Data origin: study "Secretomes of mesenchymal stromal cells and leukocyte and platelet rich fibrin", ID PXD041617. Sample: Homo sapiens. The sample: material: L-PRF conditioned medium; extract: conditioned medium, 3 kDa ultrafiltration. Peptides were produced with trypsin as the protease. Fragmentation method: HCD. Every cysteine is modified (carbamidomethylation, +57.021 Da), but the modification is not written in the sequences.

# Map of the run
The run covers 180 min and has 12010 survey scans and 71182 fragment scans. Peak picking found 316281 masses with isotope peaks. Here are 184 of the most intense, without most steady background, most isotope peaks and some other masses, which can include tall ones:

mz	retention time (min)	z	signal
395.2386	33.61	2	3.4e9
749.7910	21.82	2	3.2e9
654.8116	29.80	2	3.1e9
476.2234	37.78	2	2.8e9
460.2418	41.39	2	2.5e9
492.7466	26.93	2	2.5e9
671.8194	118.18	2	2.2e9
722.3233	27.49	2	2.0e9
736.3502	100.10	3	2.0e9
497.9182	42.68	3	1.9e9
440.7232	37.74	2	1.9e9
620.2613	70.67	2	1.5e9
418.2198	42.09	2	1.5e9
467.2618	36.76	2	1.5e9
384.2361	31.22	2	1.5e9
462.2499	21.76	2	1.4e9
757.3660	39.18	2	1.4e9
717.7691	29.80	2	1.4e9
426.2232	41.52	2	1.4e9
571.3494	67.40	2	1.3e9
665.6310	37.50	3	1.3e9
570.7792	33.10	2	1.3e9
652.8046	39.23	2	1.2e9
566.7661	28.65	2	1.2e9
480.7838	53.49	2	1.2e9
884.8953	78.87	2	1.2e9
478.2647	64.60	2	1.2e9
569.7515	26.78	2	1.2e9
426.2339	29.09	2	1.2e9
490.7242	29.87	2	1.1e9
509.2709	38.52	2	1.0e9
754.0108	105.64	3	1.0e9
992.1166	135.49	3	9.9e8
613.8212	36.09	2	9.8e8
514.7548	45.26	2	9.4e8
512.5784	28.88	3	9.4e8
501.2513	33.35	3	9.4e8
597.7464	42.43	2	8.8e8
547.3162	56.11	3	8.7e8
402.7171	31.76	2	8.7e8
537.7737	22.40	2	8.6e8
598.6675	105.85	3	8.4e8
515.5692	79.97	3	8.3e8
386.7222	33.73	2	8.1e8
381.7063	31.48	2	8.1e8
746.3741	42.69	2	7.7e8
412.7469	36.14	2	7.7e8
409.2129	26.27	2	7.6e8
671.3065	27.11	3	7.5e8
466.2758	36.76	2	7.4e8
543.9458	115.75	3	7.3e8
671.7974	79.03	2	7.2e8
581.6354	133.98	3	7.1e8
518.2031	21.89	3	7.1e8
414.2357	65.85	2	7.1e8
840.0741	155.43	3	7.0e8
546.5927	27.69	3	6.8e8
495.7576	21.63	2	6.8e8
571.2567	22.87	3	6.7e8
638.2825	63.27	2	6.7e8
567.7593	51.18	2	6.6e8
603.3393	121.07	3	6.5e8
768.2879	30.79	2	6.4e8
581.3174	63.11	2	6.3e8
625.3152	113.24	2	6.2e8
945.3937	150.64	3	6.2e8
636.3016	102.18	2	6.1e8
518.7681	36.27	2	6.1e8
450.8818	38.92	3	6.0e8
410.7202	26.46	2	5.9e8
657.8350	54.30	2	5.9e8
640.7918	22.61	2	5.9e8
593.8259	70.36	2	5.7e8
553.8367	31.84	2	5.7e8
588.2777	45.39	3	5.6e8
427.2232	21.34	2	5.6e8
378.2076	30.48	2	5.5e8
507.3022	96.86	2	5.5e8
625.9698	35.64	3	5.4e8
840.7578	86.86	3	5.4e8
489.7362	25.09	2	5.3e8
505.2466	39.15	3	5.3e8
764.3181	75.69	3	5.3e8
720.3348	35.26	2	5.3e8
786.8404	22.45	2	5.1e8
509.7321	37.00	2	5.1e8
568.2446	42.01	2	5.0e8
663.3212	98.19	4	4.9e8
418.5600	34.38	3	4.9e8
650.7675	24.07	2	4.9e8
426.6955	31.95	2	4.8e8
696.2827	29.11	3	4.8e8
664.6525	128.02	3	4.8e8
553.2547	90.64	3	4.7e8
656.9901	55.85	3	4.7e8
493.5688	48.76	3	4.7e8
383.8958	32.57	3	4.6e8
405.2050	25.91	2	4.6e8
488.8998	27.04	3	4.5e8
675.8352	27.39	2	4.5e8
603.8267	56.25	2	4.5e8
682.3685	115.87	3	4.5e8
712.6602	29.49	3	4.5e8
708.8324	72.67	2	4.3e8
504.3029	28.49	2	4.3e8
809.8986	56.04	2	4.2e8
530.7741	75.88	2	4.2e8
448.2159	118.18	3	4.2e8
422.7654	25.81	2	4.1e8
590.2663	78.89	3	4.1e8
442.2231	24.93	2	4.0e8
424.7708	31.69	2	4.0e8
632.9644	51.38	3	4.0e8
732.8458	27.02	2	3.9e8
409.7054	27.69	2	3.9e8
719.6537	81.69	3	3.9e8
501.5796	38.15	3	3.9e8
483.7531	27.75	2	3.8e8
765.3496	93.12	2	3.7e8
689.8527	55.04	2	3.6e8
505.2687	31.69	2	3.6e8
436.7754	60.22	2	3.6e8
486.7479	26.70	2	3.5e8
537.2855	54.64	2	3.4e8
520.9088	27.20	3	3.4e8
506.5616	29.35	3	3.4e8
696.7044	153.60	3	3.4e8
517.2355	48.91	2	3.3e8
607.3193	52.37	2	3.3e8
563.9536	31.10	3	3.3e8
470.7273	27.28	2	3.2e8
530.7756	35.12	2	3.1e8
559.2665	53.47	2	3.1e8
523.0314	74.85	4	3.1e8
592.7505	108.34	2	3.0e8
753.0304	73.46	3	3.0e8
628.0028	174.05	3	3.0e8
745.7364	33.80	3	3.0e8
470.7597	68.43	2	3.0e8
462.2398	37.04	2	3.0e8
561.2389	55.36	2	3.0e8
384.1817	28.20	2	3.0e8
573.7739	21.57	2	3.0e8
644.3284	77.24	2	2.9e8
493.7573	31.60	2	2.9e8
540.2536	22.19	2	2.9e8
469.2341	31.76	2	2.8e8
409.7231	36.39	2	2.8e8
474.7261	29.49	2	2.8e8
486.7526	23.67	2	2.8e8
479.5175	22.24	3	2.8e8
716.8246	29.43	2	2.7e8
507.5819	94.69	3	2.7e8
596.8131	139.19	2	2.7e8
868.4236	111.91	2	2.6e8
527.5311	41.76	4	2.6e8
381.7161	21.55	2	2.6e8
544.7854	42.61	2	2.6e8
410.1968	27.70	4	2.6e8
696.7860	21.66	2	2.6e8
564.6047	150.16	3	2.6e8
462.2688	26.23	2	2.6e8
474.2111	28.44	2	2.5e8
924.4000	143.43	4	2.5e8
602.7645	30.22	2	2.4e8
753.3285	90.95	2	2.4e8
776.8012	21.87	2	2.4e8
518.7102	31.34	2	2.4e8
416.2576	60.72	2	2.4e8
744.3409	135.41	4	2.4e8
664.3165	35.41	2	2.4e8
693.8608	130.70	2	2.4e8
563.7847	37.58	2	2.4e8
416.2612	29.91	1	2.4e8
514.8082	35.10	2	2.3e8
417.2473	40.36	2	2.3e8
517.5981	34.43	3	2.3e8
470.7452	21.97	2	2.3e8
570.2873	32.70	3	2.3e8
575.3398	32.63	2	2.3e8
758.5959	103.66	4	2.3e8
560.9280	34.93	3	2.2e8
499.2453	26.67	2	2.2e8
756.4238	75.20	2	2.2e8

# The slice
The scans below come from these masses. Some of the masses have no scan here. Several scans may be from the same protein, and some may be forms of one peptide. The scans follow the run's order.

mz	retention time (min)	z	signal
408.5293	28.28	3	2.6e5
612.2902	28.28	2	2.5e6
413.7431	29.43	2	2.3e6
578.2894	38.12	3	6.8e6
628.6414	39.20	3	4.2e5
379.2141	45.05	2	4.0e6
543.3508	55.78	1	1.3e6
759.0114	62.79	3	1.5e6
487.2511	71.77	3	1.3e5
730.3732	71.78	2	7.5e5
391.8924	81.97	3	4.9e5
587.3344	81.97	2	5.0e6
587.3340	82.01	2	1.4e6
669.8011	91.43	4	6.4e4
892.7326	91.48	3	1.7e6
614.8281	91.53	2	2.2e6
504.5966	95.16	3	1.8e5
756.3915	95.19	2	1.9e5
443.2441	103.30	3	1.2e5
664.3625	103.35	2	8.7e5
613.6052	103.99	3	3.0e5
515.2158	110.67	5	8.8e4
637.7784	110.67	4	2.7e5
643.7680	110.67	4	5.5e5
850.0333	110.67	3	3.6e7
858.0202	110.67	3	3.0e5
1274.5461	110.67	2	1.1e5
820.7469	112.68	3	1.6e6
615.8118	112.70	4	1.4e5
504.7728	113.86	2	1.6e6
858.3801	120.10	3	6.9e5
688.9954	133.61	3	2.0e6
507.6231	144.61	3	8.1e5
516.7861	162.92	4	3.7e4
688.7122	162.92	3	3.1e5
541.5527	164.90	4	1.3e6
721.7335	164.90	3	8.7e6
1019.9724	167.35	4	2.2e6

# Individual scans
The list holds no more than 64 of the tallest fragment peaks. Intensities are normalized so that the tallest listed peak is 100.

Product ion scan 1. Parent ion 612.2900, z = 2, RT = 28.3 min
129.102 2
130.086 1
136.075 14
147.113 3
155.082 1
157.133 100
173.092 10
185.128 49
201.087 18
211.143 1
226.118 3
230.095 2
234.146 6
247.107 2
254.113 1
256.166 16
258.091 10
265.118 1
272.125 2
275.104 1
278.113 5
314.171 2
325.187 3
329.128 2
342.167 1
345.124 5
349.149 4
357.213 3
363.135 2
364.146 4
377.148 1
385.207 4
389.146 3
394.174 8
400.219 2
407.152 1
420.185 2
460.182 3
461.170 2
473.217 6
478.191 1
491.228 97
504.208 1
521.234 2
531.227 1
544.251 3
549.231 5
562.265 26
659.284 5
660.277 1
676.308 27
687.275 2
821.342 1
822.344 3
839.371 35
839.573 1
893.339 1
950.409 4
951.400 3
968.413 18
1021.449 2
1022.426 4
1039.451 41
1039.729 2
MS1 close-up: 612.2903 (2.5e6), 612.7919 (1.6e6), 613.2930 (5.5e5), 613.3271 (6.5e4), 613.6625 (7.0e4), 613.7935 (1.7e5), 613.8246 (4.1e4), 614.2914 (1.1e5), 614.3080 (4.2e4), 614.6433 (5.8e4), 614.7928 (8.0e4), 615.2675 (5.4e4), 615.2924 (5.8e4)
Hits:
- AIAEYNAPCSK	0.99
From: Alpha-2-macroglobulin (A2M, P01023)
Peaks accounted for: 129.102 = y1-H2O+; 130.086 = y1-NH3+; 136.075 = immonium Y; 147.113 = y1+; 157.133 = a2+; 173.092 = internal AE-CO; 185.128 = b2+; 201.087 = internal AE; 230.095 = internal PC-CO; 234.146 = y2+; 256.166 = b3+; 258.091 = internal PC; 278.113 = internal YN; 314.171 = internal IAE; 329.128 = internal APC; 345.124 = internal PCS; 349.149 = internal YNA; 357.213 = a4+; 377.148 = y3-NH3+; 385.207 = b4+; 394.174 = y3+; 420.185 = y7++; 473.217 = y4-H2O+; 478.191 = internal AEYN; 491.228 = y4+; 544.251 = y5-H2O+; 562.265 = y5+; 659.284 = y6-NH3+; 676.308 = y6+; 822.344 = y7-NH3+; 839.371 = y7+; 950.409 = y8-H2O+; 968.413 = y8+; 1021.449 = y9-H2O+; 1022.426 = y9-NH3+; 1039.451 = y9+

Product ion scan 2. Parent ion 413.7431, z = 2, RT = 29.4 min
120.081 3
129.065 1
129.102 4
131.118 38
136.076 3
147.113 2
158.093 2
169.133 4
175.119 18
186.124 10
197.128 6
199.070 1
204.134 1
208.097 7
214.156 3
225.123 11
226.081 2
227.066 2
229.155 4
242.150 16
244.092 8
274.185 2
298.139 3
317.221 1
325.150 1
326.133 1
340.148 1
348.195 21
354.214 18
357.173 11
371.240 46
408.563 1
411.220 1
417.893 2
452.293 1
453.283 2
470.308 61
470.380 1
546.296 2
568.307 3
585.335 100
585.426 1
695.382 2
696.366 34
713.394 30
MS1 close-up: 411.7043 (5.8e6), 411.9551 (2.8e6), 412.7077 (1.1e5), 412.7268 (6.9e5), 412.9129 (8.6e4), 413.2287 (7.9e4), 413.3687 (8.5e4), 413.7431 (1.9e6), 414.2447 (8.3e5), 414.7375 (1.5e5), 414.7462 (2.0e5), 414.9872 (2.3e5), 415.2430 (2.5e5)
Hits:
- LQDVPVR	0.99
From: Alpha-2-macroglobulin (A2M, P01023)
Peaks accounted for: 158.093 = y1-NH3+; 169.133 = internal VP-CO; 175.119 = y1+; 197.128 = internal VP; 214.156 = a2+; 225.123 = b2-NH3+; 242.150 = b2+; 244.092 = internal QD; 274.185 = y2+; 340.148 = b3-NH3+; 348.195 = y6-H2O++; 354.214 = y3-NH3+; 357.173 = b3+; 371.240 = y3+; 411.220 = internal DVPV; 453.283 = y4-NH3+; 470.308 = y4+; 568.307 = y5-NH3+; 585.335 = y5+; 695.382 = y6-H2O+; 696.366 = y6-NH3+; 713.394 = y6+

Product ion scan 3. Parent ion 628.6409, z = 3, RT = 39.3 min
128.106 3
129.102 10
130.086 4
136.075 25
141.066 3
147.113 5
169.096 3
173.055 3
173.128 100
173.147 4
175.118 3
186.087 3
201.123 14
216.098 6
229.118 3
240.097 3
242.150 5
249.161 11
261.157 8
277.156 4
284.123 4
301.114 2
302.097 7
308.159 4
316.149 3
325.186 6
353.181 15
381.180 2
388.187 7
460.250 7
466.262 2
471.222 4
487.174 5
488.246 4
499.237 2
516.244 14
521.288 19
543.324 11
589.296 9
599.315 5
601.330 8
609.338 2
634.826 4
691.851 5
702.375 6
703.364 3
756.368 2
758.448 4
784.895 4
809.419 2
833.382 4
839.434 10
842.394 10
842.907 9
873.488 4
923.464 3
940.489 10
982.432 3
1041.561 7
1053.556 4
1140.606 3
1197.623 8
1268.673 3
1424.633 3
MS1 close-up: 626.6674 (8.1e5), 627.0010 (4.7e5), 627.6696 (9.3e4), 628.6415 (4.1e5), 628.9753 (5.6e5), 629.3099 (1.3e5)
Hits:
- SIDGENAGSLTHIEAQNK	0.99
From: PDZ and LIM domain protein 7 (PDLIM7, Q9NR12)
Peaks accounted for: 129.102 = y1-H2O+; 130.086 = y1-NH3+; 147.113 = y1+; 173.055 = internal DG; 173.128 = a2+; 186.087 = internal NA; 201.123 = b2+; 216.098 = internal AGS; 229.118 = internal ID; 261.157 = y2+; 301.114 = internal GEN; 302.097 = internal DGE; 316.149 = b3+; 460.250 = y4+; 589.296 = y5+; 599.315 = y11++; 634.826 = y12++; 691.851 = y13++; 702.375 = y6+; 756.368 = y14++; 784.895 = y15++; 833.382 = y16-H2O++; 839.434 = y7+; 842.394 = y16++; 923.464 = y8-NH3+; 940.489 = y8+; 1053.556 = y9+; 1140.606 = y10+; 1197.623 = y11+; 1268.673 = y12+

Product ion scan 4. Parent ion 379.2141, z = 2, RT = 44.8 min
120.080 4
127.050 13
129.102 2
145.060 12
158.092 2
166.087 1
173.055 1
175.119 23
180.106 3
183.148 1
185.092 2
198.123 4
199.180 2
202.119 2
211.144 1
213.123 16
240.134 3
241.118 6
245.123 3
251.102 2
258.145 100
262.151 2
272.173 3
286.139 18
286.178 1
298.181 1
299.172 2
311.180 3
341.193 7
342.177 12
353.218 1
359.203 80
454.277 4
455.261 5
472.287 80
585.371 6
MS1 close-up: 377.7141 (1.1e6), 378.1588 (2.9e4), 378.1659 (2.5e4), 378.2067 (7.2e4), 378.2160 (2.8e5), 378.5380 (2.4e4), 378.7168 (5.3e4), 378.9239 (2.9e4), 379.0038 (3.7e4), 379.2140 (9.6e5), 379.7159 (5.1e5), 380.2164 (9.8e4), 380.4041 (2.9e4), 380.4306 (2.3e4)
Hits:
- LGDLSPR	0.30
- DIGLSPR	0.25
- something unlisted	0.45
Fragments explained for the leading candidate: 145.060 = internal GD-CO; 158.092 = y1-NH3+; 173.055 = internal GD; 175.119 = y1+; 185.092 = internal SP; 258.145 = a3+; 272.173 = y2+; 286.139 = b3+; 341.193 = y3-H2O+; 342.177 = y3-NH3+; 359.203 = y3+; 454.277 = y4-H2O+; 455.261 = y4-NH3+; 472.287 = y4+

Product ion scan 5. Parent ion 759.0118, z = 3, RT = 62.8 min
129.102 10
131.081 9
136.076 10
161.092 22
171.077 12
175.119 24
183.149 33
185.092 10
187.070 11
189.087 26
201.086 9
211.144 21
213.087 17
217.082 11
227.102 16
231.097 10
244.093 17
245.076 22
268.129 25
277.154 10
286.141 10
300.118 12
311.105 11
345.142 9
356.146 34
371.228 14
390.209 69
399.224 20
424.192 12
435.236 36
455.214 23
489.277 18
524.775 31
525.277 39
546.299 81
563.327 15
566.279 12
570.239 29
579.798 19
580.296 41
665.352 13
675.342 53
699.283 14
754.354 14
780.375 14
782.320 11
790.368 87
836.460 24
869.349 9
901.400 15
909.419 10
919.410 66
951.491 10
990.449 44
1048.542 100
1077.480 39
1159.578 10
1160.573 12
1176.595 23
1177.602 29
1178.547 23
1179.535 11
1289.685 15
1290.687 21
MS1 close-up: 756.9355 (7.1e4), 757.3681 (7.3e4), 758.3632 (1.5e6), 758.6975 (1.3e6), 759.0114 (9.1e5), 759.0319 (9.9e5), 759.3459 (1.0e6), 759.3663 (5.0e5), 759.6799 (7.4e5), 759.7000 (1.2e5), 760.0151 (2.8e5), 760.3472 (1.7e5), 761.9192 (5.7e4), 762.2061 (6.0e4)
Hits:
- TSPLPEEVDETSAEDEGVSQR	0.99
From: Chloride intracellular channel protein 1 (CLIC1, O00299)
Peaks accounted for: 161.092 = a2+; 171.077 = b2-H2O+; 175.119 = y1+; 183.149 = internal PL-CO; 185.092 = internal SP; 187.070 = internal EG; 189.087 = b2+; 201.086 = internal AE; 211.144 = internal PL; 213.087 = internal ET-H2O; 217.082 = internal DE-CO; 227.102 = internal PE; 231.097 = internal ET; 245.076 = internal DE; 268.129 = b3-H2O+; 286.141 = b3+; 356.146 = internal PEE; 371.228 = a4+; 390.209 = y3+; 399.224 = b4+; 455.214 = internal PEEV; 489.277 = y4+; 546.299 = y5+; 566.279 = internal PLPEE; 570.239 = internal PEEVD; 665.352 = internal PLPEEV; 675.342 = y6+; 699.283 = internal PEEVDE; 754.354 = b7+; 790.368 = y7+; 901.400 = y8-H2O+; 919.410 = y8+; 990.449 = y9+; 1077.480 = y10+

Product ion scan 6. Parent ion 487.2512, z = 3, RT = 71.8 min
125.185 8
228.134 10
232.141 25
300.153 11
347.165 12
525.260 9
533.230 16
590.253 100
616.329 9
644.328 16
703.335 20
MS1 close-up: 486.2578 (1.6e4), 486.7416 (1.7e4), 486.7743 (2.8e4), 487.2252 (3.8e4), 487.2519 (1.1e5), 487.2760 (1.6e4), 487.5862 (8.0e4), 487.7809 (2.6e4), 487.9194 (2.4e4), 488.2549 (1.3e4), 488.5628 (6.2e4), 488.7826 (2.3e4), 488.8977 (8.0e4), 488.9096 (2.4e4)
Hits:
- IADVTSGLIGGEDGR	0.99
From: Phosphatidylinositol-glycan-specific phospholipase D (GPLD1, P80108)
Peaks accounted for: 228.134 = internal IGG; 232.141 = y2+; 300.153 = b3+; 347.165 = y3+; 533.230 = y5+; 590.253 = y6+; 616.329 = a7+; 644.328 = b7+; 703.335 = y7+

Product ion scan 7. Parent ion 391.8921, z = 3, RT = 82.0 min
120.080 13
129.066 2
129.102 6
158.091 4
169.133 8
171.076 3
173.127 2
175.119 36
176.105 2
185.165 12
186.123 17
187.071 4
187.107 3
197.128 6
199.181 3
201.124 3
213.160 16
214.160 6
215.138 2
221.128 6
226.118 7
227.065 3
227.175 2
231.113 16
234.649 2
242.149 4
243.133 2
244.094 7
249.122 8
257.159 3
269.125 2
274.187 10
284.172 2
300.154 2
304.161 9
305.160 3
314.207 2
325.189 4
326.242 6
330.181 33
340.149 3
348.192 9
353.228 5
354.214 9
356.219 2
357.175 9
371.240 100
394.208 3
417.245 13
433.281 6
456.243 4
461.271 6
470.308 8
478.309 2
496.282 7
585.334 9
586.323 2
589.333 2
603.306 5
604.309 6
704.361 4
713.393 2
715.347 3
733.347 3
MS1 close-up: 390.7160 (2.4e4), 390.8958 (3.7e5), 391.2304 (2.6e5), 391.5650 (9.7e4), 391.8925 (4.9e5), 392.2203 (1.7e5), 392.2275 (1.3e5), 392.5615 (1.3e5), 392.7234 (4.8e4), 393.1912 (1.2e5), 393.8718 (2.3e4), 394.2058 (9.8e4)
Against scan 2, the neutral mass is about 347.18 Da heavier. The peaks in common include scan 2's y1+, y2+, y3+, y4+, y5+ and y6+. Moved by the same mass: scan 2's b2+ to 589.333 (b5+ here), b3+ to 704.361 (b6+ here).
Hits:
- FTVLQDVPVR	0.99
From: Alpha-2-macroglobulin (A2M, P01023)
Peaks accounted for: 120.080 = immonium F; 158.091 = y1-NH3+; 169.133 = internal VP-CO; 173.127 = internal TV-CO; 175.119 = y1+; 185.165 = internal VL-CO; 186.123 = y3++; 197.128 = internal VP; 201.124 = internal TV; 213.160 = internal VL; 221.128 = a2+; 231.113 = b2-H2O+; 242.149 = internal LQ; 244.094 = internal QD; 249.122 = b2+; 257.159 = y2-NH3+; 274.187 = y2+; 314.207 = internal TVL; 330.181 = b3-H2O+; 348.192 = b3+; 353.228 = y3-H2O+; 354.214 = y3-NH3+; 357.175 = internal LQD; 371.240 = y3+; 433.281 = a4+; 456.243 = internal VLQD; 461.271 = b4+; 470.308 = y4+; 585.334 = y5+; 589.333 = b5+; 704.361 = b6+; 713.393 = y6+

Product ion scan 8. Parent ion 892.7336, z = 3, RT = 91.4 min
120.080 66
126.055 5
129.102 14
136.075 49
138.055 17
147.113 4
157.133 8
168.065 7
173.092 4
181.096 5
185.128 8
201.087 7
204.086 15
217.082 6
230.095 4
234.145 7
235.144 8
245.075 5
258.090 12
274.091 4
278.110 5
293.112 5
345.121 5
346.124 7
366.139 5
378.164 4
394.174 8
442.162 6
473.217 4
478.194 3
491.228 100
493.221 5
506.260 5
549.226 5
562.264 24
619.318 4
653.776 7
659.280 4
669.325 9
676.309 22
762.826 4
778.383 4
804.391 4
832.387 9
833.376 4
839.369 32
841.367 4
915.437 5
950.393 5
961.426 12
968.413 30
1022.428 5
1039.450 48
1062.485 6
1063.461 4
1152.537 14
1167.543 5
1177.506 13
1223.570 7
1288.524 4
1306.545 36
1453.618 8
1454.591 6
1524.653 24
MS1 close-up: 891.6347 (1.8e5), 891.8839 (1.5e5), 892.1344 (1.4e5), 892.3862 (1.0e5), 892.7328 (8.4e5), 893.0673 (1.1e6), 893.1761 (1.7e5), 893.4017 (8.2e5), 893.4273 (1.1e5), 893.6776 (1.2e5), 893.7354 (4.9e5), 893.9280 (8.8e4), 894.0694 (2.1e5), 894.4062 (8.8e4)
Compared with scan 1, the neutral mass is about 1452.61 Da heavier. Recurring here: that scan's y2+, y3+, y4+, y5+, y6+, y7+, y8+ and y9+.
Hits:
- KVYDYYETDEFAIAEYNAPCSK	0.99
From: Alpha-2-macroglobulin (A2M, P01023)
Peaks accounted for: 120.080 = immonium F; 129.102 = y1-H2O+; 136.075 = immonium Y; 147.113 = y1+; 157.133 = internal AI-CO; 173.092 = internal AE-CO; 185.128 = internal AI; 201.087 = internal AE; 217.082 = internal TD; 230.095 = internal PC-CO; 234.145 = y2+; 245.075 = internal DE; 258.090 = internal PC; 293.112 = internal YE; 345.121 = internal PCS; 346.124 = internal ETD; 378.164 = internal VYD; 394.174 = y3+; 442.162 = internal YDY; 473.217 = y4-H2O+; 478.194 = internal AEYN; 491.228 = y4+; 506.260 = b4+; 562.264 = y5+; 653.776 = b10++; 659.280 = y6-NH3+; 669.325 = b5+; 676.309 = y6+; 762.826 = b12++; 804.391 = a6+; 832.387 = b6+; 839.369 = y7+; 961.426 = b7+; 968.413 = y8+; 1022.428 = y9-NH3+; 1039.450 = y9+; 1062.485 = b8+; 1152.537 = y10+; 1177.506 = b9+; 1223.570 = y11+; 1288.524 = b10-H2O+; 1306.545 = b10+; 1453.618 = b11+; 1524.653 = b12+

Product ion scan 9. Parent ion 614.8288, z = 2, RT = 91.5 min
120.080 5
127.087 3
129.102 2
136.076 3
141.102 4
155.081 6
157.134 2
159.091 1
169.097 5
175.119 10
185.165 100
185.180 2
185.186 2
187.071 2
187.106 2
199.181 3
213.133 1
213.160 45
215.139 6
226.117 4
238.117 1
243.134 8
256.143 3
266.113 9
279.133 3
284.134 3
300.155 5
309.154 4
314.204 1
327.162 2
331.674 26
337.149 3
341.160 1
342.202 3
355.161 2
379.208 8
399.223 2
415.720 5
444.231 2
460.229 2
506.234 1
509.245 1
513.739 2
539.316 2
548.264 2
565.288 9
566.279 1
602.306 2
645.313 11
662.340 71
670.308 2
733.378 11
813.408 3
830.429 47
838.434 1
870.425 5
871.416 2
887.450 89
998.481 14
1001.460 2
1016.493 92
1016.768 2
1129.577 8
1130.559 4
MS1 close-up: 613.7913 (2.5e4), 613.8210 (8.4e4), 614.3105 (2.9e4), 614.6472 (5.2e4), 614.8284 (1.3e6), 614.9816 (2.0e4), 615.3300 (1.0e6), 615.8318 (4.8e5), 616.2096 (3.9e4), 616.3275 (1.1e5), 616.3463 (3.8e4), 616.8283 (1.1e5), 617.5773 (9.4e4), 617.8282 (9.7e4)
Hits:
- VLEGPAPWGFR	0.99
From: PDZ and LIM domain protein 7 (PDLIM7, Q9NR12)
Peaks accounted for: 120.080 = immonium F; 127.087 = internal GP-CO; 141.102 = internal PA-CO; 155.081 = internal GP; 159.091 = immonium W; 169.097 = internal PA; 175.119 = y1+; 185.165 = a2+; 187.071 = internal EG; 213.160 = b2+; 215.139 = internal LE-CO; 226.117 = internal GPA; 243.134 = internal LE; 300.155 = internal LEG; 314.204 = a3+; 331.674 = y5++; 341.160 = internal PWG; 342.202 = b3+; 355.161 = internal EGPA; 379.208 = y3+; 399.223 = b4+; 415.720 = y7++; 444.231 = y8++; 548.264 = y4-NH3+; 565.288 = y4+; 645.313 = y5-NH3+; 662.340 = y5+; 733.378 = y6+; 813.408 = y7-NH3+; 830.429 = y7+; 870.425 = y8-NH3+; 887.450 = y8+; 998.481 = y9-H2O+; 1016.493 = y9+; 1129.577 = y10+

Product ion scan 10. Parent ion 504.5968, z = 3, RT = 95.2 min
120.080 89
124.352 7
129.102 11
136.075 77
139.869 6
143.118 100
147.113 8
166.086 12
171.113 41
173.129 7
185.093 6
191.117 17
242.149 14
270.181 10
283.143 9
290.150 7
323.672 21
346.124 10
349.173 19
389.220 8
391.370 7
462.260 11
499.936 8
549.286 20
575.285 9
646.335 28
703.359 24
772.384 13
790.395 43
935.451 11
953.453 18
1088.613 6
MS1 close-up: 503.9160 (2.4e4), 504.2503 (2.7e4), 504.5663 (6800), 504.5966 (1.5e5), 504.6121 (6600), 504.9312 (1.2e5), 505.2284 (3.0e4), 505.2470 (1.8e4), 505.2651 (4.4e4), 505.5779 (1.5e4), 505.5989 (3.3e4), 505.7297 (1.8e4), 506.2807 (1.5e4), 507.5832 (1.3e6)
Hits:
- GIVAAFYSGPSLSDK	0.99
From: Phosphatidylinositol-glycan-specific phospholipase D (GPLD1, P80108)
Peaks accounted for: 120.080 = immonium F; 129.102 = y1-H2O+; 136.075 = immonium Y; 143.118 = a2+; 147.113 = y1+; 166.086 = y3-H2O++; 171.113 = b2+; 185.093 = internal PS; 242.149 = internal VAA; 270.181 = b3+; 290.150 = internal AAF; 323.672 = y6++; 349.173 = y3+; 389.220 = internal VAAF; 462.260 = y4+; 549.286 = y5+; 646.335 = y6+; 703.359 = y7+; 772.384 = y8-H2O+; 790.395 = y8+; 935.451 = y9-H2O+; 953.453 = y9+

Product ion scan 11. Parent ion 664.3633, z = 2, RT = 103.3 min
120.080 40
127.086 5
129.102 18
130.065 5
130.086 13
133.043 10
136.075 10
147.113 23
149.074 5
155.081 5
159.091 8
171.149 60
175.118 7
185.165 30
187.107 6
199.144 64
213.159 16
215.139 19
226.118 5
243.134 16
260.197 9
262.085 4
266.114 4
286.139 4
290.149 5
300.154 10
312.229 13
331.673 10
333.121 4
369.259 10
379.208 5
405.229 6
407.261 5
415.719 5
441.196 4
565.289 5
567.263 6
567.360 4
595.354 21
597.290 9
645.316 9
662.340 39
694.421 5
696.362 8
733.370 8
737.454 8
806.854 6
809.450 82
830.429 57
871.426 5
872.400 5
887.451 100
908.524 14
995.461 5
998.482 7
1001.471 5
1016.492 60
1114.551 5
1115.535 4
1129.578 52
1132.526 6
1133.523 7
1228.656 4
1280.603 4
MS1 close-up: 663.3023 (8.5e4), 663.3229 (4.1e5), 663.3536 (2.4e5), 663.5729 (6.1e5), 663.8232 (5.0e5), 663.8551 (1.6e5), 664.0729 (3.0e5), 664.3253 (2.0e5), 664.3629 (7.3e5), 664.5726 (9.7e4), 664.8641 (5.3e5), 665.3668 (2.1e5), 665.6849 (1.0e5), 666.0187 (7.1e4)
Against scan 9, this peptide measures about 99.07 Da heavier. Recurring here: scan 9's y3+, y4+, y5+, y7+, y7++, y8+, y9+ and y10+. Moved by the same mass: that scan's b2+ to 312.229 (b3+ here).
Hits:
- VVLEGPAPWGFR	0.99
From: PDZ and LIM domain protein 7 (PDLIM7, Q9NR12)
Peaks accounted for: 120.080 = immonium F; 127.086 = internal GP-CO; 155.081 = internal GP; 159.091 = immonium W; 171.149 = a2+; 175.118 = y1+; 199.144 = b2+; 215.139 = internal LE-CO; 226.118 = internal GPA; 243.134 = internal LE; 300.154 = internal LEG; 312.229 = b3+; 379.208 = y3+; 415.719 = y7++; 565.289 = y4+; 645.316 = y5-NH3+; 662.340 = y5+; 830.429 = y7+; 887.451 = y8+; 998.482 = y9-H2O+; 1016.492 = y9+; 1129.578 = y10+; 1228.656 = y11+
Probable second peptide in the scan: LVRPEVDVMCTAFHDNEETFLK [z=4] - 147.113 = y1+; 213.159 = b2+; 260.197 = y2+; 369.259 = b3+; 595.354 = b5+; 694.421 = b6+; 809.450 = b7+; 908.524 = b8+; 995.461 = y8+; 1132.526 = y9+

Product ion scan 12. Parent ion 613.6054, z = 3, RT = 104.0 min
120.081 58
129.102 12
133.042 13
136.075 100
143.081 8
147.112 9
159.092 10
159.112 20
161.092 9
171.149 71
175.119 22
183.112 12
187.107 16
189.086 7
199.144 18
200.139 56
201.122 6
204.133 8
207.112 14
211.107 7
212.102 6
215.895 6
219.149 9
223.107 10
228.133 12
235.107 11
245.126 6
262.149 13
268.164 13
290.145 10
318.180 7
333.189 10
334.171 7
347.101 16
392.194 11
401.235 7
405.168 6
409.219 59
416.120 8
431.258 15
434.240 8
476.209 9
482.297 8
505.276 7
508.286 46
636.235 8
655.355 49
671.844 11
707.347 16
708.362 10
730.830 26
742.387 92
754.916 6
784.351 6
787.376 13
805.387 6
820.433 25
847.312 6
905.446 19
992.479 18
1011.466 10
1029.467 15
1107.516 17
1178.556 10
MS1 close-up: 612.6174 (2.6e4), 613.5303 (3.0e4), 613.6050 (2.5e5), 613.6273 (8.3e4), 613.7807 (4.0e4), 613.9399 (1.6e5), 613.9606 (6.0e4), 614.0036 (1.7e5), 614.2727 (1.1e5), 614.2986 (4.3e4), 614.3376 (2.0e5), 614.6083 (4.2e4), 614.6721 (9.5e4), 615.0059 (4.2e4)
Hits:
- NLDGTCADSYSFVFSR	0.99
From: Retinol-binding protein 4 (RBP4, P02753)
Peaks accounted for: 120.081 = immonium F; 133.042 = immonium C(cam); 136.075 = immonium Y; 175.119 = y1+; 200.139 = a2+; 207.112 = internal SF-CO; 211.107 = b2-NH3+; 228.133 = b2+; 235.107 = internal SF; 245.126 = y2-NH3+; 262.149 = y2+; 347.101 = internal CAD; 392.194 = y3-NH3+; 409.219 = y3+; 508.286 = y4+; 655.355 = y5+; 742.387 = y6+; 905.446 = y7+; 992.479 = y8+; 1107.516 = y9+; 1178.556 = y10+

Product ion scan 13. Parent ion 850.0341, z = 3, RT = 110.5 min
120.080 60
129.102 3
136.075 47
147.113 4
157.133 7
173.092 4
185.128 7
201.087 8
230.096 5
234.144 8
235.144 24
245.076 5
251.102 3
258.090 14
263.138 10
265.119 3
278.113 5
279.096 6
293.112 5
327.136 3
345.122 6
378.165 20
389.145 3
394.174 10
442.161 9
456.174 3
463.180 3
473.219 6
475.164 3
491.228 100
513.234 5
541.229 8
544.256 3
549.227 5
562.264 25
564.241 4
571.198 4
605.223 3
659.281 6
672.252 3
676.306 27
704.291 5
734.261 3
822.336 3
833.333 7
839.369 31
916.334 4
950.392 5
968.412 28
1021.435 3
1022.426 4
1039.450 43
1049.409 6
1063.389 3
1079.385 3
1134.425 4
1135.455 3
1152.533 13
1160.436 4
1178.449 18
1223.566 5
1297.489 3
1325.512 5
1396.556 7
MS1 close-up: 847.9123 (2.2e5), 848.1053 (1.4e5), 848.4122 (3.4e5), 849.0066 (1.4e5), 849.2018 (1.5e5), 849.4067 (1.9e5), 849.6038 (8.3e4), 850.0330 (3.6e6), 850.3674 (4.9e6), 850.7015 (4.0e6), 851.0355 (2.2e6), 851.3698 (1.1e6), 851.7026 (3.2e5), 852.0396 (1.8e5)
Against scan 8, this peptide measures about 128.10 Da lighter. The peaks in common include that scan's y4+, y5+, y6+, y7+, y8+, y9+, y10+ and y11+. Shifted by that mass: scan 8's b4+ to 378.165 (b3+ here), b5+ to 541.229 (b4+ here), b6+ to 704.291 (b5+ here), b7+ to 833.333 (b6+ here), b9+ to 1049.409 (b8+ here).
Hits:
- VYDYYETDEFAIAEYNAPCSK	0.99
From: Alpha-2-macroglobulin (A2M, P01023)
Peaks accounted for: 120.080 = immonium F; 129.102 = y1-H2O+; 136.075 = immonium Y; 147.113 = y1+; 157.133 = internal AI-CO; 173.092 = internal AE-CO; 185.128 = internal AI; 201.087 = internal AE; 230.096 = internal PC-CO; 234.144 = y2+; 235.144 = a2+; 245.076 = internal DE; 251.102 = internal YD-CO; 258.090 = internal PC; 263.138 = b2+; 265.119 = internal YE-CO; 278.113 = internal YN; 279.096 = internal YD; 293.112 = internal YE; 327.136 = internal YY; 345.122 = internal PCS; 378.165 = b3+; 394.174 = y3+; 442.161 = internal YDY; 456.174 = internal YYE; 463.180 = internal DEFA; 473.219 = y4-H2O+; 475.164 = internal ETDE; 491.228 = y4+; 513.234 = a4+; 541.229 = b4+; 544.256 = y5-H2O+; 562.264 = y5+; 571.198 = internal DYYE; 605.223 = internal YDYY; 659.281 = y6-NH3+; 676.306 = y6+; 704.291 = b5+; 822.336 = y7-NH3+; 833.333 = b6+; 839.369 = y7+; 968.412 = y8+; 1021.435 = y9-H2O+; 1022.426 = y9-NH3+; 1039.450 = y9+; 1049.409 = b8+; 1152.533 = y10+; 1160.436 = b9-H2O+; 1178.449 = b9+; 1223.566 = y11+; 1325.512 = b10+; 1396.556 = b11+

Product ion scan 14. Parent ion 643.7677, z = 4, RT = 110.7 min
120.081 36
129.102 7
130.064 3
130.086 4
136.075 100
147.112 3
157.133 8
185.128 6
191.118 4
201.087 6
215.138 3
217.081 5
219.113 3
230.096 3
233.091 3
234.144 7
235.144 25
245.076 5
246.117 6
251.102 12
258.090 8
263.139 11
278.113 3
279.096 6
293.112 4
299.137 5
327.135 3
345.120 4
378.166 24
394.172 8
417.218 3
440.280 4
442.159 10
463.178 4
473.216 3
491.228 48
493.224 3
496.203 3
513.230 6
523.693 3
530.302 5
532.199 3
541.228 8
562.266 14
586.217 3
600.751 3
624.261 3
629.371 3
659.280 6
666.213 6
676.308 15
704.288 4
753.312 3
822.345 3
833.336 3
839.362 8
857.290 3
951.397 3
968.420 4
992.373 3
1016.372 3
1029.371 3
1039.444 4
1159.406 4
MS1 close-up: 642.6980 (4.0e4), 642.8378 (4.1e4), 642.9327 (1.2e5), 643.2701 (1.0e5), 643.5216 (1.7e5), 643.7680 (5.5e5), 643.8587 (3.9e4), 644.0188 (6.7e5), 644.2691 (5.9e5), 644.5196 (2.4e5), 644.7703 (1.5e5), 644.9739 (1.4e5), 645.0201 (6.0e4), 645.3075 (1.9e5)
Against scan 13, the neutral mass is about 23.96 Da heavier. Shared peaks include scan 13's b6+, y1+, y2+, y3+, y4+, y5+, y6+ and y7+. Moved by the same mass: that scan's y8+ to 992.373.
Hits:
- VYDYYETDEFAIAEYNAPCSK with an aluminium ion in place of three protons (+23.958 Da); the site is not settled	0.90
From: Alpha-2-macroglobulin (A2M, P01023)
Peaks accounted for: 120.081 = immonium F; 129.102 = y1-H2O+; 130.086 = y1-NH3+; 136.075 = immonium Y; 147.112 = y1+; 157.133 = internal AI-CO; 185.128 = internal AI; 191.118 = internal FA-CO; 217.081 = internal TD; 219.113 = internal FA; 230.096 = internal PC-CO; 234.144 = y2+; 235.144 = a2+; 245.076 = internal DE; 246.117 = y4++; 251.102 = internal YD-CO; 258.090 = internal PC; 263.139 = b2+; 278.113 = internal YN; 279.096 = internal YD; 293.112 = internal YE; 299.137 = internal YY-CO; 327.135 = internal YY; 345.120 = internal PCS; 378.166 = b3+; 394.172 = y3+; 442.159 = internal YDY; 463.178 = internal DEFA; 473.216 = y4-H2O+; 491.228 = y4+; 513.230 = a4+; 523.693 = y9-NH3++; 532.199 = y9++; 541.228 = b4+; 562.266 = y5+; 624.261 = y11++; 659.280 = y6-NH3+; 676.308 = y6+; 704.288 = b5+; 753.312 = y13-H2O++; 822.345 = y7-NH3+; 833.336 = b6+; 839.362 = y7+; 992.373 = y8+

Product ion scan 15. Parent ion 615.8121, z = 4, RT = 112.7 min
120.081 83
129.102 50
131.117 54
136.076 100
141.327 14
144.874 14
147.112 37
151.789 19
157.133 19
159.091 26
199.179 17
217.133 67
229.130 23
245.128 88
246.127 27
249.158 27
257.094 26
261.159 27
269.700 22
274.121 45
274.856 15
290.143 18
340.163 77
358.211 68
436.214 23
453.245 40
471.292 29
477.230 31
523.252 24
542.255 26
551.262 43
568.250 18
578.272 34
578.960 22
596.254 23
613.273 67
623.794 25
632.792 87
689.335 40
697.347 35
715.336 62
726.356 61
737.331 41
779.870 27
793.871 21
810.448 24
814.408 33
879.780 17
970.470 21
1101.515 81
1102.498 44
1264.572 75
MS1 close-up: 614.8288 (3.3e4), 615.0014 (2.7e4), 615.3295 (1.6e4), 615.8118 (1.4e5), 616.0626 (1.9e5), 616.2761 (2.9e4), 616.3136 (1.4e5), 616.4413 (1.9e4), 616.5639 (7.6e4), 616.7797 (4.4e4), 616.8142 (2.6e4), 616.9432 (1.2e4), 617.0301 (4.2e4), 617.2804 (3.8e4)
Hits:
- LCPGGQLPFLLYGTEVHTDTNK	0.99
From: Chloride intracellular channel protein 1 (CLIC1, O00299)
Peaks accounted for: 120.081 = immonium F; 129.102 = y1-H2O+; 136.076 = immonium Y; 147.112 = y1+; 217.133 = internal PF-CO; 245.128 = internal PF; 246.127 = a2+; 261.159 = y2+; 274.121 = b2+; 340.163 = internal PGGQ; 358.211 = internal LPF; 453.245 = internal PGGQL; 471.292 = internal LPFL; 477.230 = y4+; 542.255 = y10-H2O++; 551.262 = y10++; 578.272 = y5+; 578.960 = y15+++; 596.254 = b6-NH3+; 613.273 = b6+; 623.794 = y11-H2O++; 632.792 = y11++; 689.335 = y12++; 697.347 = y19+++; 715.336 = y6+; 726.356 = b7+; 814.408 = y7+; 970.470 = b9+; 1101.515 = y10+; 1264.572 = y11+

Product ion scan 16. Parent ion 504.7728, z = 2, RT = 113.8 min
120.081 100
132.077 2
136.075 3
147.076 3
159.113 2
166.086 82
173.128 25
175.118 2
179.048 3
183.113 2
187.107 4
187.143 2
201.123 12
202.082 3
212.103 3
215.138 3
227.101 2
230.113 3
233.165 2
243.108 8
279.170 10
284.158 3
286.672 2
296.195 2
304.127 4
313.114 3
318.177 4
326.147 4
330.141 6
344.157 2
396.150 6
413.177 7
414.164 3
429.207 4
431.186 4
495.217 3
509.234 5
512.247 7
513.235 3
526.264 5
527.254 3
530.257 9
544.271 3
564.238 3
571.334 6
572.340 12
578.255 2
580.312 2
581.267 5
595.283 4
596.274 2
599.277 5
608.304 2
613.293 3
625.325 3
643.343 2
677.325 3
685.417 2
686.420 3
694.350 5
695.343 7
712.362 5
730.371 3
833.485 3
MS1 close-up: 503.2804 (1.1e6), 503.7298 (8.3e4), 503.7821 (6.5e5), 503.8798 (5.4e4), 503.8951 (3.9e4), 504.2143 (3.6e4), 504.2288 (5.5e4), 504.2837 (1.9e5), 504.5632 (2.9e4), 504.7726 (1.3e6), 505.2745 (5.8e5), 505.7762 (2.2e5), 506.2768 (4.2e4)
Hits:
- VSNQTLSLF	0.99
From: Alpha-2-macroglobulin (A2M, P01023)
Peaks accounted for: 120.081 = immonium F; 159.113 = a2+; 166.086 = y1+; 173.128 = internal LS-CO; 183.113 = internal LS-H2O; 187.107 = b2+; 187.143 = internal TL-CO; 201.123 = internal LS; 202.082 = internal SN; 212.103 = internal QT-H2O; 215.138 = internal TL; 230.113 = internal QT; 243.108 = internal NQ; 279.170 = y2+; 326.147 = internal NQT-H2O; 330.141 = internal SNQ; 344.157 = internal NQT; 429.207 = b4+; 431.186 = internal SNQT; 512.247 = b5-H2O+; 530.257 = b5+; 625.325 = b6-H2O+; 643.343 = b6+; 712.362 = b7-H2O+; 730.371 = b7+

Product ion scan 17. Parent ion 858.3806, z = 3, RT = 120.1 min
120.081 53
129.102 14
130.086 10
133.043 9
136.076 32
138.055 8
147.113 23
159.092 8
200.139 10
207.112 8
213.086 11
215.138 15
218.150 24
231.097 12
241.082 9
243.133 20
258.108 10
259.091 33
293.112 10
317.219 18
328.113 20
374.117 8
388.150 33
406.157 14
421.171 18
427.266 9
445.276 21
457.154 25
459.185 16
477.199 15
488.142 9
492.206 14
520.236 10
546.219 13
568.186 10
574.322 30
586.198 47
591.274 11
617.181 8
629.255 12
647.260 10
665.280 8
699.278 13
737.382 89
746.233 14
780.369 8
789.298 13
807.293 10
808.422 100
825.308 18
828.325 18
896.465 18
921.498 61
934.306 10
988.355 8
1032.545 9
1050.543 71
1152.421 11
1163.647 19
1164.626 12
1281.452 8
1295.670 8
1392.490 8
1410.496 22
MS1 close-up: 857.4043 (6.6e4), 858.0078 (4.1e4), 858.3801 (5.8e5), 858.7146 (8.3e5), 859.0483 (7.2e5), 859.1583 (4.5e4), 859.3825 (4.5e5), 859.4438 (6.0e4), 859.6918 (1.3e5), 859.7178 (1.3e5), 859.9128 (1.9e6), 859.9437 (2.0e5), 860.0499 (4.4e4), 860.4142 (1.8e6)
Hits:
- EEFASTCPDDEEIELAYEQVAK	0.99
From: Chloride intracellular channel protein 1 (CLIC1, O00299)
Peaks accounted for: 120.081 = immonium F; 129.102 = y1-H2O+; 130.086 = y1-NH3+; 133.043 = immonium C(cam); 136.076 = immonium Y; 147.113 = y1+; 200.139 = y2-H2O+; 213.086 = internal PD; 215.138 = internal EI-CO; 218.150 = y2+; 231.097 = a2+; 241.082 = b2-H2O+; 243.133 = internal EI; 258.108 = internal EQ; 259.091 = b2+; 293.112 = internal YE; 317.219 = y3+; 328.113 = internal PDD; 374.117 = internal DEE; 388.150 = b3-H2O+; 406.157 = b3+; 421.171 = internal YEQ; 427.266 = y4-H2O+; 445.276 = y4+; 457.154 = internal PDDE; 459.185 = b4-H2O+; 477.199 = b4+; 488.142 = internal CPDD; 492.206 = internal AYEQ; 520.236 = internal YEQV; 546.219 = b5-H2O+; 574.322 = y5+; 586.198 = internal PDDEE; 647.260 = b6-H2O+; 665.280 = b6+; 699.278 = internal PDDEEI; 737.382 = y6+; 807.293 = b7-H2O+; 808.422 = y7+; 825.308 = b7+; 921.498 = y8+; 1032.545 = y9-H2O+; 1050.543 = y9+; 1152.421 = b10+; 1163.647 = y10+; 1281.452 = b11+; 1392.490 = b12-H2O+; 1410.496 = b12+

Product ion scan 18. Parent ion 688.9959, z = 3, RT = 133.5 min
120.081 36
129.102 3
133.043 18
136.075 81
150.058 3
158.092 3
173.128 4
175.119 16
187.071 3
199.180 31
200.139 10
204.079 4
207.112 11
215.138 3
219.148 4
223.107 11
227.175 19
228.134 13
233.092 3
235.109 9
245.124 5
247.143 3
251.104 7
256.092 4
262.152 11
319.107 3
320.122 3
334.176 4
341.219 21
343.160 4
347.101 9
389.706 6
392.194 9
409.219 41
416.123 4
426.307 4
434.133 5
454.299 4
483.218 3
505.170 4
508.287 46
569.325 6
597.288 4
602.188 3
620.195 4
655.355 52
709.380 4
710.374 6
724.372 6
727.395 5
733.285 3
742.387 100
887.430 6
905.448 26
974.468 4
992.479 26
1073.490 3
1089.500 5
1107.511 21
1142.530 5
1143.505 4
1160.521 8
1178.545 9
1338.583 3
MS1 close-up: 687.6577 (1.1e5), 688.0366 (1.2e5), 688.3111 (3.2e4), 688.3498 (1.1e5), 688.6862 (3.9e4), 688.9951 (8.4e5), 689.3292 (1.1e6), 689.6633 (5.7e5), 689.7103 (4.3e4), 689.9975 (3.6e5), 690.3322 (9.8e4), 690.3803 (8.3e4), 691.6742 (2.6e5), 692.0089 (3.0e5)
Compared with scan 12, this peptide measures about 226.17 Da heavier. Shared peaks include scan 12's y3+, y4+, y5+, y6+, y7+, y8+, y9+ and y10+. Moved by the same mass: scan 12's b2+ to 454.299 (b4+ here).
Hits:
- LLNLDGTCADSYSFVFSR	0.99
From: Retinol-binding protein 4 (RBP4, P02753)
Peaks accounted for: 120.081 = immonium F; 133.043 = immonium C(cam); 136.075 = immonium Y; 158.092 = y1-NH3+; 175.119 = y1+; 187.071 = internal AD; 199.180 = a2+; 200.139 = internal LN-CO; 207.112 = internal SF-CO; 219.148 = internal FV-CO; 223.107 = internal SY-CO; 227.175 = b2+; 228.134 = internal LN; 233.092 = internal SY-H2O; 235.109 = internal SF; 245.124 = y2-NH3+; 247.143 = internal FV; 251.104 = internal SY; 262.152 = y2+; 319.107 = internal GTC; 334.176 = internal SFV; 341.219 = b3+; 343.160 = internal NLD; 347.101 = internal CAD; 392.194 = y3-NH3+; 409.219 = y3+; 426.307 = a4+; 434.133 = internal DGTC; 454.299 = b4+; 508.287 = y4+; 569.325 = b5+; 655.355 = y5+; 709.380 = b7-H2O+; 710.374 = b7-NH3+; 724.372 = y6-H2O+; 727.395 = b7+; 742.387 = y6+; 887.430 = b8+; 905.448 = y7+; 974.468 = y8-H2O+; 992.479 = y8+; 1073.490 = b10+; 1089.500 = y9-H2O+; 1107.511 = y9+; 1143.505 = b11-NH3+; 1160.521 = b11+; 1178.545 = y10+; 1338.583 = y11+

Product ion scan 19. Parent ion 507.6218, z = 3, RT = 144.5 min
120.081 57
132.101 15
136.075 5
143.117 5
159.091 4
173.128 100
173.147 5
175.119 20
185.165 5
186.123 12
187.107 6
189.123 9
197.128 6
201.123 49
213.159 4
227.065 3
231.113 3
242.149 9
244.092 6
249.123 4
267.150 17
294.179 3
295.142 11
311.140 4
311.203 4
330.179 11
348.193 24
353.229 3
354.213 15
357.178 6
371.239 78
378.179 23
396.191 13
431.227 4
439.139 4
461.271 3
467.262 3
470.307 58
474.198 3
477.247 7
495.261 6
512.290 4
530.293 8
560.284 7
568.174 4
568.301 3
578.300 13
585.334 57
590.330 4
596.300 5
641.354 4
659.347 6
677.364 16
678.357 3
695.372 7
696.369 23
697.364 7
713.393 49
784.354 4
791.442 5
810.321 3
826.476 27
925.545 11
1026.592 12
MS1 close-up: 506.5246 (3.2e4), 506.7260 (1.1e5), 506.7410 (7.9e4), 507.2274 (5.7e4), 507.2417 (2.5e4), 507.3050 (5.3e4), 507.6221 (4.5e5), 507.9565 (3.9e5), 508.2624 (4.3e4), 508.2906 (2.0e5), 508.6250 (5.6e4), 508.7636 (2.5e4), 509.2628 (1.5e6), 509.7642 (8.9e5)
Relative to scan 7, this peptide measures about 347.19 Da heavier. The peaks in common include that scan's y1+, y3+, y3++, y4+, y5+ and y6+. Moved by the same mass: scan 7's b2+ to 596.300 (b5+ here), b3+ to 695.372 (b6+ here).
Hits:
- SLFFTVLQDVPVR	0.99
From: Alpha-2-macroglobulin (A2M, P01023)
Peaks accounted for: 120.081 = immonium F; 173.128 = a2+; 175.119 = y1+; 185.165 = internal VL-CO; 186.123 = y3++; 197.128 = internal VP; 201.123 = b2+; 213.159 = internal VL; 231.113 = internal FT-H2O; 242.149 = internal LQ; 244.092 = internal QD; 249.123 = internal FT; 267.150 = internal FF-CO; 295.142 = internal FF; 330.179 = b3-H2O+; 348.193 = b3+; 353.229 = y3-H2O+; 354.213 = y3-NH3+; 357.178 = internal LQD; 371.239 = y3+; 378.179 = internal FFT-H2O; 396.191 = internal FFT; 461.271 = internal FTVL; 467.262 = a4+; 470.307 = y4+; 477.247 = b4-H2O+; 495.261 = b4+; 578.300 = b5-H2O+; 585.334 = y5+; 596.300 = b5+; 677.364 = b6-H2O+; 695.372 = b6+; 696.369 = y6-NH3+; 713.393 = y6+; 826.476 = y7+; 925.545 = y8+; 1026.592 = y9+

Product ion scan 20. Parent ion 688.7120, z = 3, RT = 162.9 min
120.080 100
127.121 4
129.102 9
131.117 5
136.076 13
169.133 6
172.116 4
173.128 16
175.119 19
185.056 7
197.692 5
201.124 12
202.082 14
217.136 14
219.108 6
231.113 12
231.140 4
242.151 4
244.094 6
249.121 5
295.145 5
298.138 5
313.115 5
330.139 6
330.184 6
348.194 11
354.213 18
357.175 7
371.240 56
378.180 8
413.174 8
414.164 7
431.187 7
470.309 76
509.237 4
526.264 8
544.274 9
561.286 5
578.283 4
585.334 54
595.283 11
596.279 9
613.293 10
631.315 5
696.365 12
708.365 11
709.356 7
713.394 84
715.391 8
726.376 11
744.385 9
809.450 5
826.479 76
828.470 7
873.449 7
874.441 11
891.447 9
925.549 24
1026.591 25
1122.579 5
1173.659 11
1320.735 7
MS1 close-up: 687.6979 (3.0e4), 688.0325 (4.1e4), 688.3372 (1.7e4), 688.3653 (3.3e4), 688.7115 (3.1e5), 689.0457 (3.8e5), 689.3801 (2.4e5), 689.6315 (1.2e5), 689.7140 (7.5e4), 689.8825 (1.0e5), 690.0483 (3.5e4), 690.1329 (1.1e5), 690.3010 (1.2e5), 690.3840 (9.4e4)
Relative to scan 19, this peptide measures about 543.27 Da heavier. Recurring here: scan 19's y1+, y3+, y4+, y5+, y6+, y7+, y8+ and y9+. Moved by the same mass: scan 19's b2+ to 744.385 (b7+ here), b3+ to 891.447 (b8+ here).
Hits:
- SNQTLSLFFTVLQDVPVR	0.99
From: Alpha-2-macroglobulin (A2M, P01023)
Peaks accounted for: 120.080 = immonium F; 173.128 = internal LS-CO; 175.119 = y1+; 185.056 = b2-NH3+; 201.124 = internal LS; 202.082 = b2+; 242.151 = internal LQ; 244.094 = internal QD; 295.145 = internal FF; 313.115 = b3-NH3+; 330.139 = b3+; 348.194 = y6-H2O++; 354.213 = y3-NH3+; 357.175 = internal LQD; 371.240 = y3+; 413.174 = b4-H2O+; 414.164 = b4-NH3+; 431.187 = b4+; 470.309 = y4+; 526.264 = b5-H2O+; 544.274 = b5+; 585.334 = y5+; 613.293 = b6-H2O+; 631.315 = b6+; 696.365 = y6-NH3+; 713.394 = y6+; 726.376 = b7-H2O+; 744.385 = b7+; 809.450 = y7-NH3+; 826.479 = y7+; 873.449 = b8-H2O+; 874.441 = b8-NH3+; 891.447 = b8+; 925.549 = y8+; 1026.591 = y9+; 1173.659 = y10+; 1320.735 = y11+

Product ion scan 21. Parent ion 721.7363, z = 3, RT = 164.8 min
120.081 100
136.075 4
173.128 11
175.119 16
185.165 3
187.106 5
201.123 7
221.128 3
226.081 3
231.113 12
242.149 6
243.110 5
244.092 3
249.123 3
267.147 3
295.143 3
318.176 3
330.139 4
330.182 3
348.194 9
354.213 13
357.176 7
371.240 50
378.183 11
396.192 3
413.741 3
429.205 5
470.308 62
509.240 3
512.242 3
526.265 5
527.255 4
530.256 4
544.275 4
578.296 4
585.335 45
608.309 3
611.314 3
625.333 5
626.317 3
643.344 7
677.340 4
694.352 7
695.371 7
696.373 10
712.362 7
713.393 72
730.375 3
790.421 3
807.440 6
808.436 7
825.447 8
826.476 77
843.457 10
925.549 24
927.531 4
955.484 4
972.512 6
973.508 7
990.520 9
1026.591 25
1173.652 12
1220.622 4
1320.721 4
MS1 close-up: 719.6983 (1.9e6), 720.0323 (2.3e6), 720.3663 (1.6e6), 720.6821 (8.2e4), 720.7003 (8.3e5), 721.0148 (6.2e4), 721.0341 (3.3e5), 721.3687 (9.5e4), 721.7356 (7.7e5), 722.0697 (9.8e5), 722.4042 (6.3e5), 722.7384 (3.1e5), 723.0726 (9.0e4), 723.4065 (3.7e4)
Compared with scan 20, this peptide measures about 99.07 Da heavier. Recurring here: scan 20's y4+, y5+, y6+, y7+, y8+, y9+, y10+ and y11+. Shifted by that mass: scan 20's b3+ to 429.205 (b4+ here), b4+ to 530.256 (b5+ here), b5+ to 643.344 (b6+ here), b6+ to 730.375 (b7+ here), b7+ to 843.457 (b8+ here).
Hits:
- VSNQTLSLFFTVLQDVPVR	0.90
From: Alpha-2-macroglobulin (A2M, P01023)
Peaks accounted for: 120.081 = immonium F; 173.128 = internal LS-CO; 175.119 = y1+; 187.106 = b2+; 201.123 = internal LS; 221.128 = internal FT-CO; 231.113 = internal FT-H2O; 242.149 = internal LQ; 243.110 = internal NQ; 244.092 = internal QD; 249.123 = internal FT; 267.147 = internal FF-CO; 295.143 = internal FF; 330.139 = internal SNQ; 348.194 = y6-H2O++; 354.213 = y3-NH3+; 357.176 = internal LQD; 371.240 = y3+; 378.183 = internal FFT-H2O; 396.192 = internal FFT; 413.741 = y7++; 429.205 = b4+; 470.308 = y4+; 512.242 = b5-H2O+; 530.256 = b5+; 585.335 = y5+; 625.333 = b6-H2O+; 626.317 = b6-NH3+; 643.344 = b6+; 695.371 = y6-H2O+; 696.373 = y6-NH3+; 712.362 = b7-H2O+; 713.393 = y6+; 730.375 = b7+; 825.447 = b8-H2O+; 826.476 = y7+; 843.457 = b8+; 925.549 = y8+; 972.512 = b9-H2O+; 973.508 = b9-NH3+; 990.520 = b9+; 1026.591 = y9+; 1173.652 = y10+; 1220.622 = b11-H2O+; 1320.721 = y11+

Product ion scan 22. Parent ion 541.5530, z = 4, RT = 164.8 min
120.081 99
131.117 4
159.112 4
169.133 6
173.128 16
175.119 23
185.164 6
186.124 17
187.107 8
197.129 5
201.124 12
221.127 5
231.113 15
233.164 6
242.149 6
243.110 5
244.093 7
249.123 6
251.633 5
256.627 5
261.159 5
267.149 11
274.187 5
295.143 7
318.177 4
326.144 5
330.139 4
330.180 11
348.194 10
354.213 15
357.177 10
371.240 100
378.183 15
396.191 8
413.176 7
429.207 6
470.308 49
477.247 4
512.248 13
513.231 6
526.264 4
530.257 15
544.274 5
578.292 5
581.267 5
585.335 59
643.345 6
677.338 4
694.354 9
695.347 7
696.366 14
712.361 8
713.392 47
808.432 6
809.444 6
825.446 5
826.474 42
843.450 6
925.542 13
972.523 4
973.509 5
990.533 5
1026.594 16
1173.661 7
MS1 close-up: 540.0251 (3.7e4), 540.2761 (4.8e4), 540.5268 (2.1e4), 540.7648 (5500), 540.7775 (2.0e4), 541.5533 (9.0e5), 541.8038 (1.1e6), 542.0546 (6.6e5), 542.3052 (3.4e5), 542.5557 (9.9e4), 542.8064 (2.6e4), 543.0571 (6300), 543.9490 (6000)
Same neutral mass as scan 21, in a different charge state and at about the same time. Shared peaks include that scan's y3+, y4+, y5+, y6+, y7+, y8+, y9+ and y10+.
Hits:
- VSNQTLSLFFTVLQDVPVR	0.99
From: Alpha-2-macroglobulin (A2M, P01023)
Peaks accounted for: 120.081 = immonium F; 159.112 = a2+; 169.133 = internal VP-CO; 173.128 = internal LS-CO; 175.119 = y1+; 186.124 = y3++; 187.107 = b2+; 197.129 = internal VP; 201.124 = internal LS; 221.127 = internal FT-CO; 231.113 = internal FT-H2O; 233.164 = internal LF-CO; 242.149 = internal LQ; 243.110 = internal NQ; 244.093 = internal QD; 249.123 = internal FT; 261.159 = internal LF; 267.149 = internal FF-CO; 274.187 = y2+; 295.143 = internal FF; 330.139 = internal SNQ; 348.194 = y6-H2O++; 354.213 = y3-NH3+; 357.177 = internal LQD; 371.240 = y3+; 378.183 = internal FFT-H2O; 396.191 = internal FFT; 429.207 = b4+; 470.308 = y4+; 512.248 = b5-H2O+; 513.231 = b5-NH3+; 530.257 = b5+; 585.335 = y5+; 643.345 = b6+; 696.366 = y6-NH3+; 712.361 = b7-H2O+; 713.392 = y6+; 809.444 = y7-NH3+; 825.446 = b8-H2O+; 826.474 = y7+; 843.450 = b8+; 925.542 = y8+; 990.533 = b9+; 1026.594 = y9+; 1173.661 = y10+

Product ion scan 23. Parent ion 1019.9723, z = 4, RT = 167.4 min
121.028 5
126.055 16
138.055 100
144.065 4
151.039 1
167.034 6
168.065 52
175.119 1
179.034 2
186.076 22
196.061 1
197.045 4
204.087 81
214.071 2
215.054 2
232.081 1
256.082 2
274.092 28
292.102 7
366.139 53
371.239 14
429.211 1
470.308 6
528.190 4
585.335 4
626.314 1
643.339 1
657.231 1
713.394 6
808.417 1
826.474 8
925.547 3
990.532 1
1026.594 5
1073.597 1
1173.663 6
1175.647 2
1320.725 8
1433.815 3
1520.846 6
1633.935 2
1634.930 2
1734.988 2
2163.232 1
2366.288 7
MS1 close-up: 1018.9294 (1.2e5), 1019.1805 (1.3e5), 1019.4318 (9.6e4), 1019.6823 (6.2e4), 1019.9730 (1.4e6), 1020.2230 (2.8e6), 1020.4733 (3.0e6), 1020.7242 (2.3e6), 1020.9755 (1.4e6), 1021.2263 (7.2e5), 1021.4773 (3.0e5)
Hits: unknown

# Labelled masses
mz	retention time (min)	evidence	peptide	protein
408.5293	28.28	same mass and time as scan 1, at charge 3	AIAEYNAPCSK	A2M
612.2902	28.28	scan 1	AIAEYNAPCSK	A2M
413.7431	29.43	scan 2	LQDVPVR	A2M
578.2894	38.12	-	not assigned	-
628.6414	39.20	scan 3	SIDGENAGSLTHIEAQNK	PDLIM7
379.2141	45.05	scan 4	LGDLSPR (only a guess)	-
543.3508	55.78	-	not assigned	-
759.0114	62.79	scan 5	TSPLPEEVDETSAEDEGVSQR	CLIC1
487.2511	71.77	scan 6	IADVTSGLIGGEDGR	GPLD1
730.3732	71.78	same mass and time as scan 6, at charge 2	IADVTSGLIGGEDGR	GPLD1
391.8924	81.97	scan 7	FTVLQDVPVR	A2M
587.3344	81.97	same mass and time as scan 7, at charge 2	FTVLQDVPVR	A2M
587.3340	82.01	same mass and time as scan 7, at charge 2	FTVLQDVPVR	A2M
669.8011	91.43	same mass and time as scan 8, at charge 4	KVYDYYETDEFAIAEYNAPCSK	A2M
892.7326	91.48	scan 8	KVYDYYETDEFAIAEYNAPCSK	A2M
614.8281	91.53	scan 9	VLEGPAPWGFR	PDLIM7
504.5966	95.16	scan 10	GIVAAFYSGPSLSDK	GPLD1
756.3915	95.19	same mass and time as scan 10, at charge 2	GIVAAFYSGPSLSDK	GPLD1
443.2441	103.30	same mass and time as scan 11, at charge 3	VVLEGPAPWGFR	PDLIM7
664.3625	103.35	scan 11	VVLEGPAPWGFR	PDLIM7
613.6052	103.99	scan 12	NLDGTCADSYSFVFSR	RBP4
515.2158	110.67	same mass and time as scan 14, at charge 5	VYDYYETDEFAIAEYNAPCSK + an aluminium ion in place of three protons (+23.958 Da) (site open)	A2M
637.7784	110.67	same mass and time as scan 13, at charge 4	VYDYYETDEFAIAEYNAPCSK	A2M
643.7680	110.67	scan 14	VYDYYETDEFAIAEYNAPCSK and an aluminium ion in place of three protons (+23.958 Da), position not fixed by the fragments	A2M
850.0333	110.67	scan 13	VYDYYETDEFAIAEYNAPCSK	A2M
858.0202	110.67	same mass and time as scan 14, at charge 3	VYDYYETDEFAIAEYNAPCSK + an aluminium ion in place of three protons (+23.958 Da) (site open)	A2M
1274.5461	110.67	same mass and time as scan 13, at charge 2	VYDYYETDEFAIAEYNAPCSK	A2M
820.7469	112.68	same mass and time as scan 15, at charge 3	LCPGGQLPFLLYGTEVHTDTNK	CLIC1
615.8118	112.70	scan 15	LCPGGQLPFLLYGTEVHTDTNK	CLIC1
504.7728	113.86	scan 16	VSNQTLSLF	A2M
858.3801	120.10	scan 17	EEFASTCPDDEEIELAYEQVAK	CLIC1
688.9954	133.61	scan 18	LLNLDGTCADSYSFVFSR	RBP4
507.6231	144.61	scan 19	SLFFTVLQDVPVR	A2M
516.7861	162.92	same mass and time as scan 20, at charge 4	SNQTLSLFFTVLQDVPVR	A2M
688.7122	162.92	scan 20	SNQTLSLFFTVLQDVPVR	A2M
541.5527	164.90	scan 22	VSNQTLSLFFTVLQDVPVR	A2M
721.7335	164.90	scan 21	VSNQTLSLFFTVLQDVPVR	A2M
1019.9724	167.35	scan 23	not assigned	-

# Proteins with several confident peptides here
- Scans 1, 2, 7, 8, 13, 14, 16, 19, 20, 21 and 22: 9 peptides of Alpha-2-macroglobulin (A2M, P01023). These scans cover residues 1422-1440 and 1448-1469 of its 1474 residues.
- Scans 3, 9 and 11: 3 peptides of PDZ and LIM domain protein 7 (PDLIM7, Q9NR12). These scans cover residues 6-17 and 52-69 of its 457 residues.
- Scans 5, 15 and 17: 3 peptides of Chloride intracellular channel protein 1 (CLIC1, O00299). These scans cover residues 58-79, 145-165 and 217-238 of its 241 residues.
- Scans 6 and 10: 2 peptides of Phosphatidylinositol-glycan-specific phospholipase D (GPLD1, P80108). These scans cover residues 545-559 and 743-757 of its 840 residues.
- Scans 12 and 18: 2 peptides of Retinol-binding protein 4 (RBP4, P02753). These scans cover residues 140-157 of its 201 residues.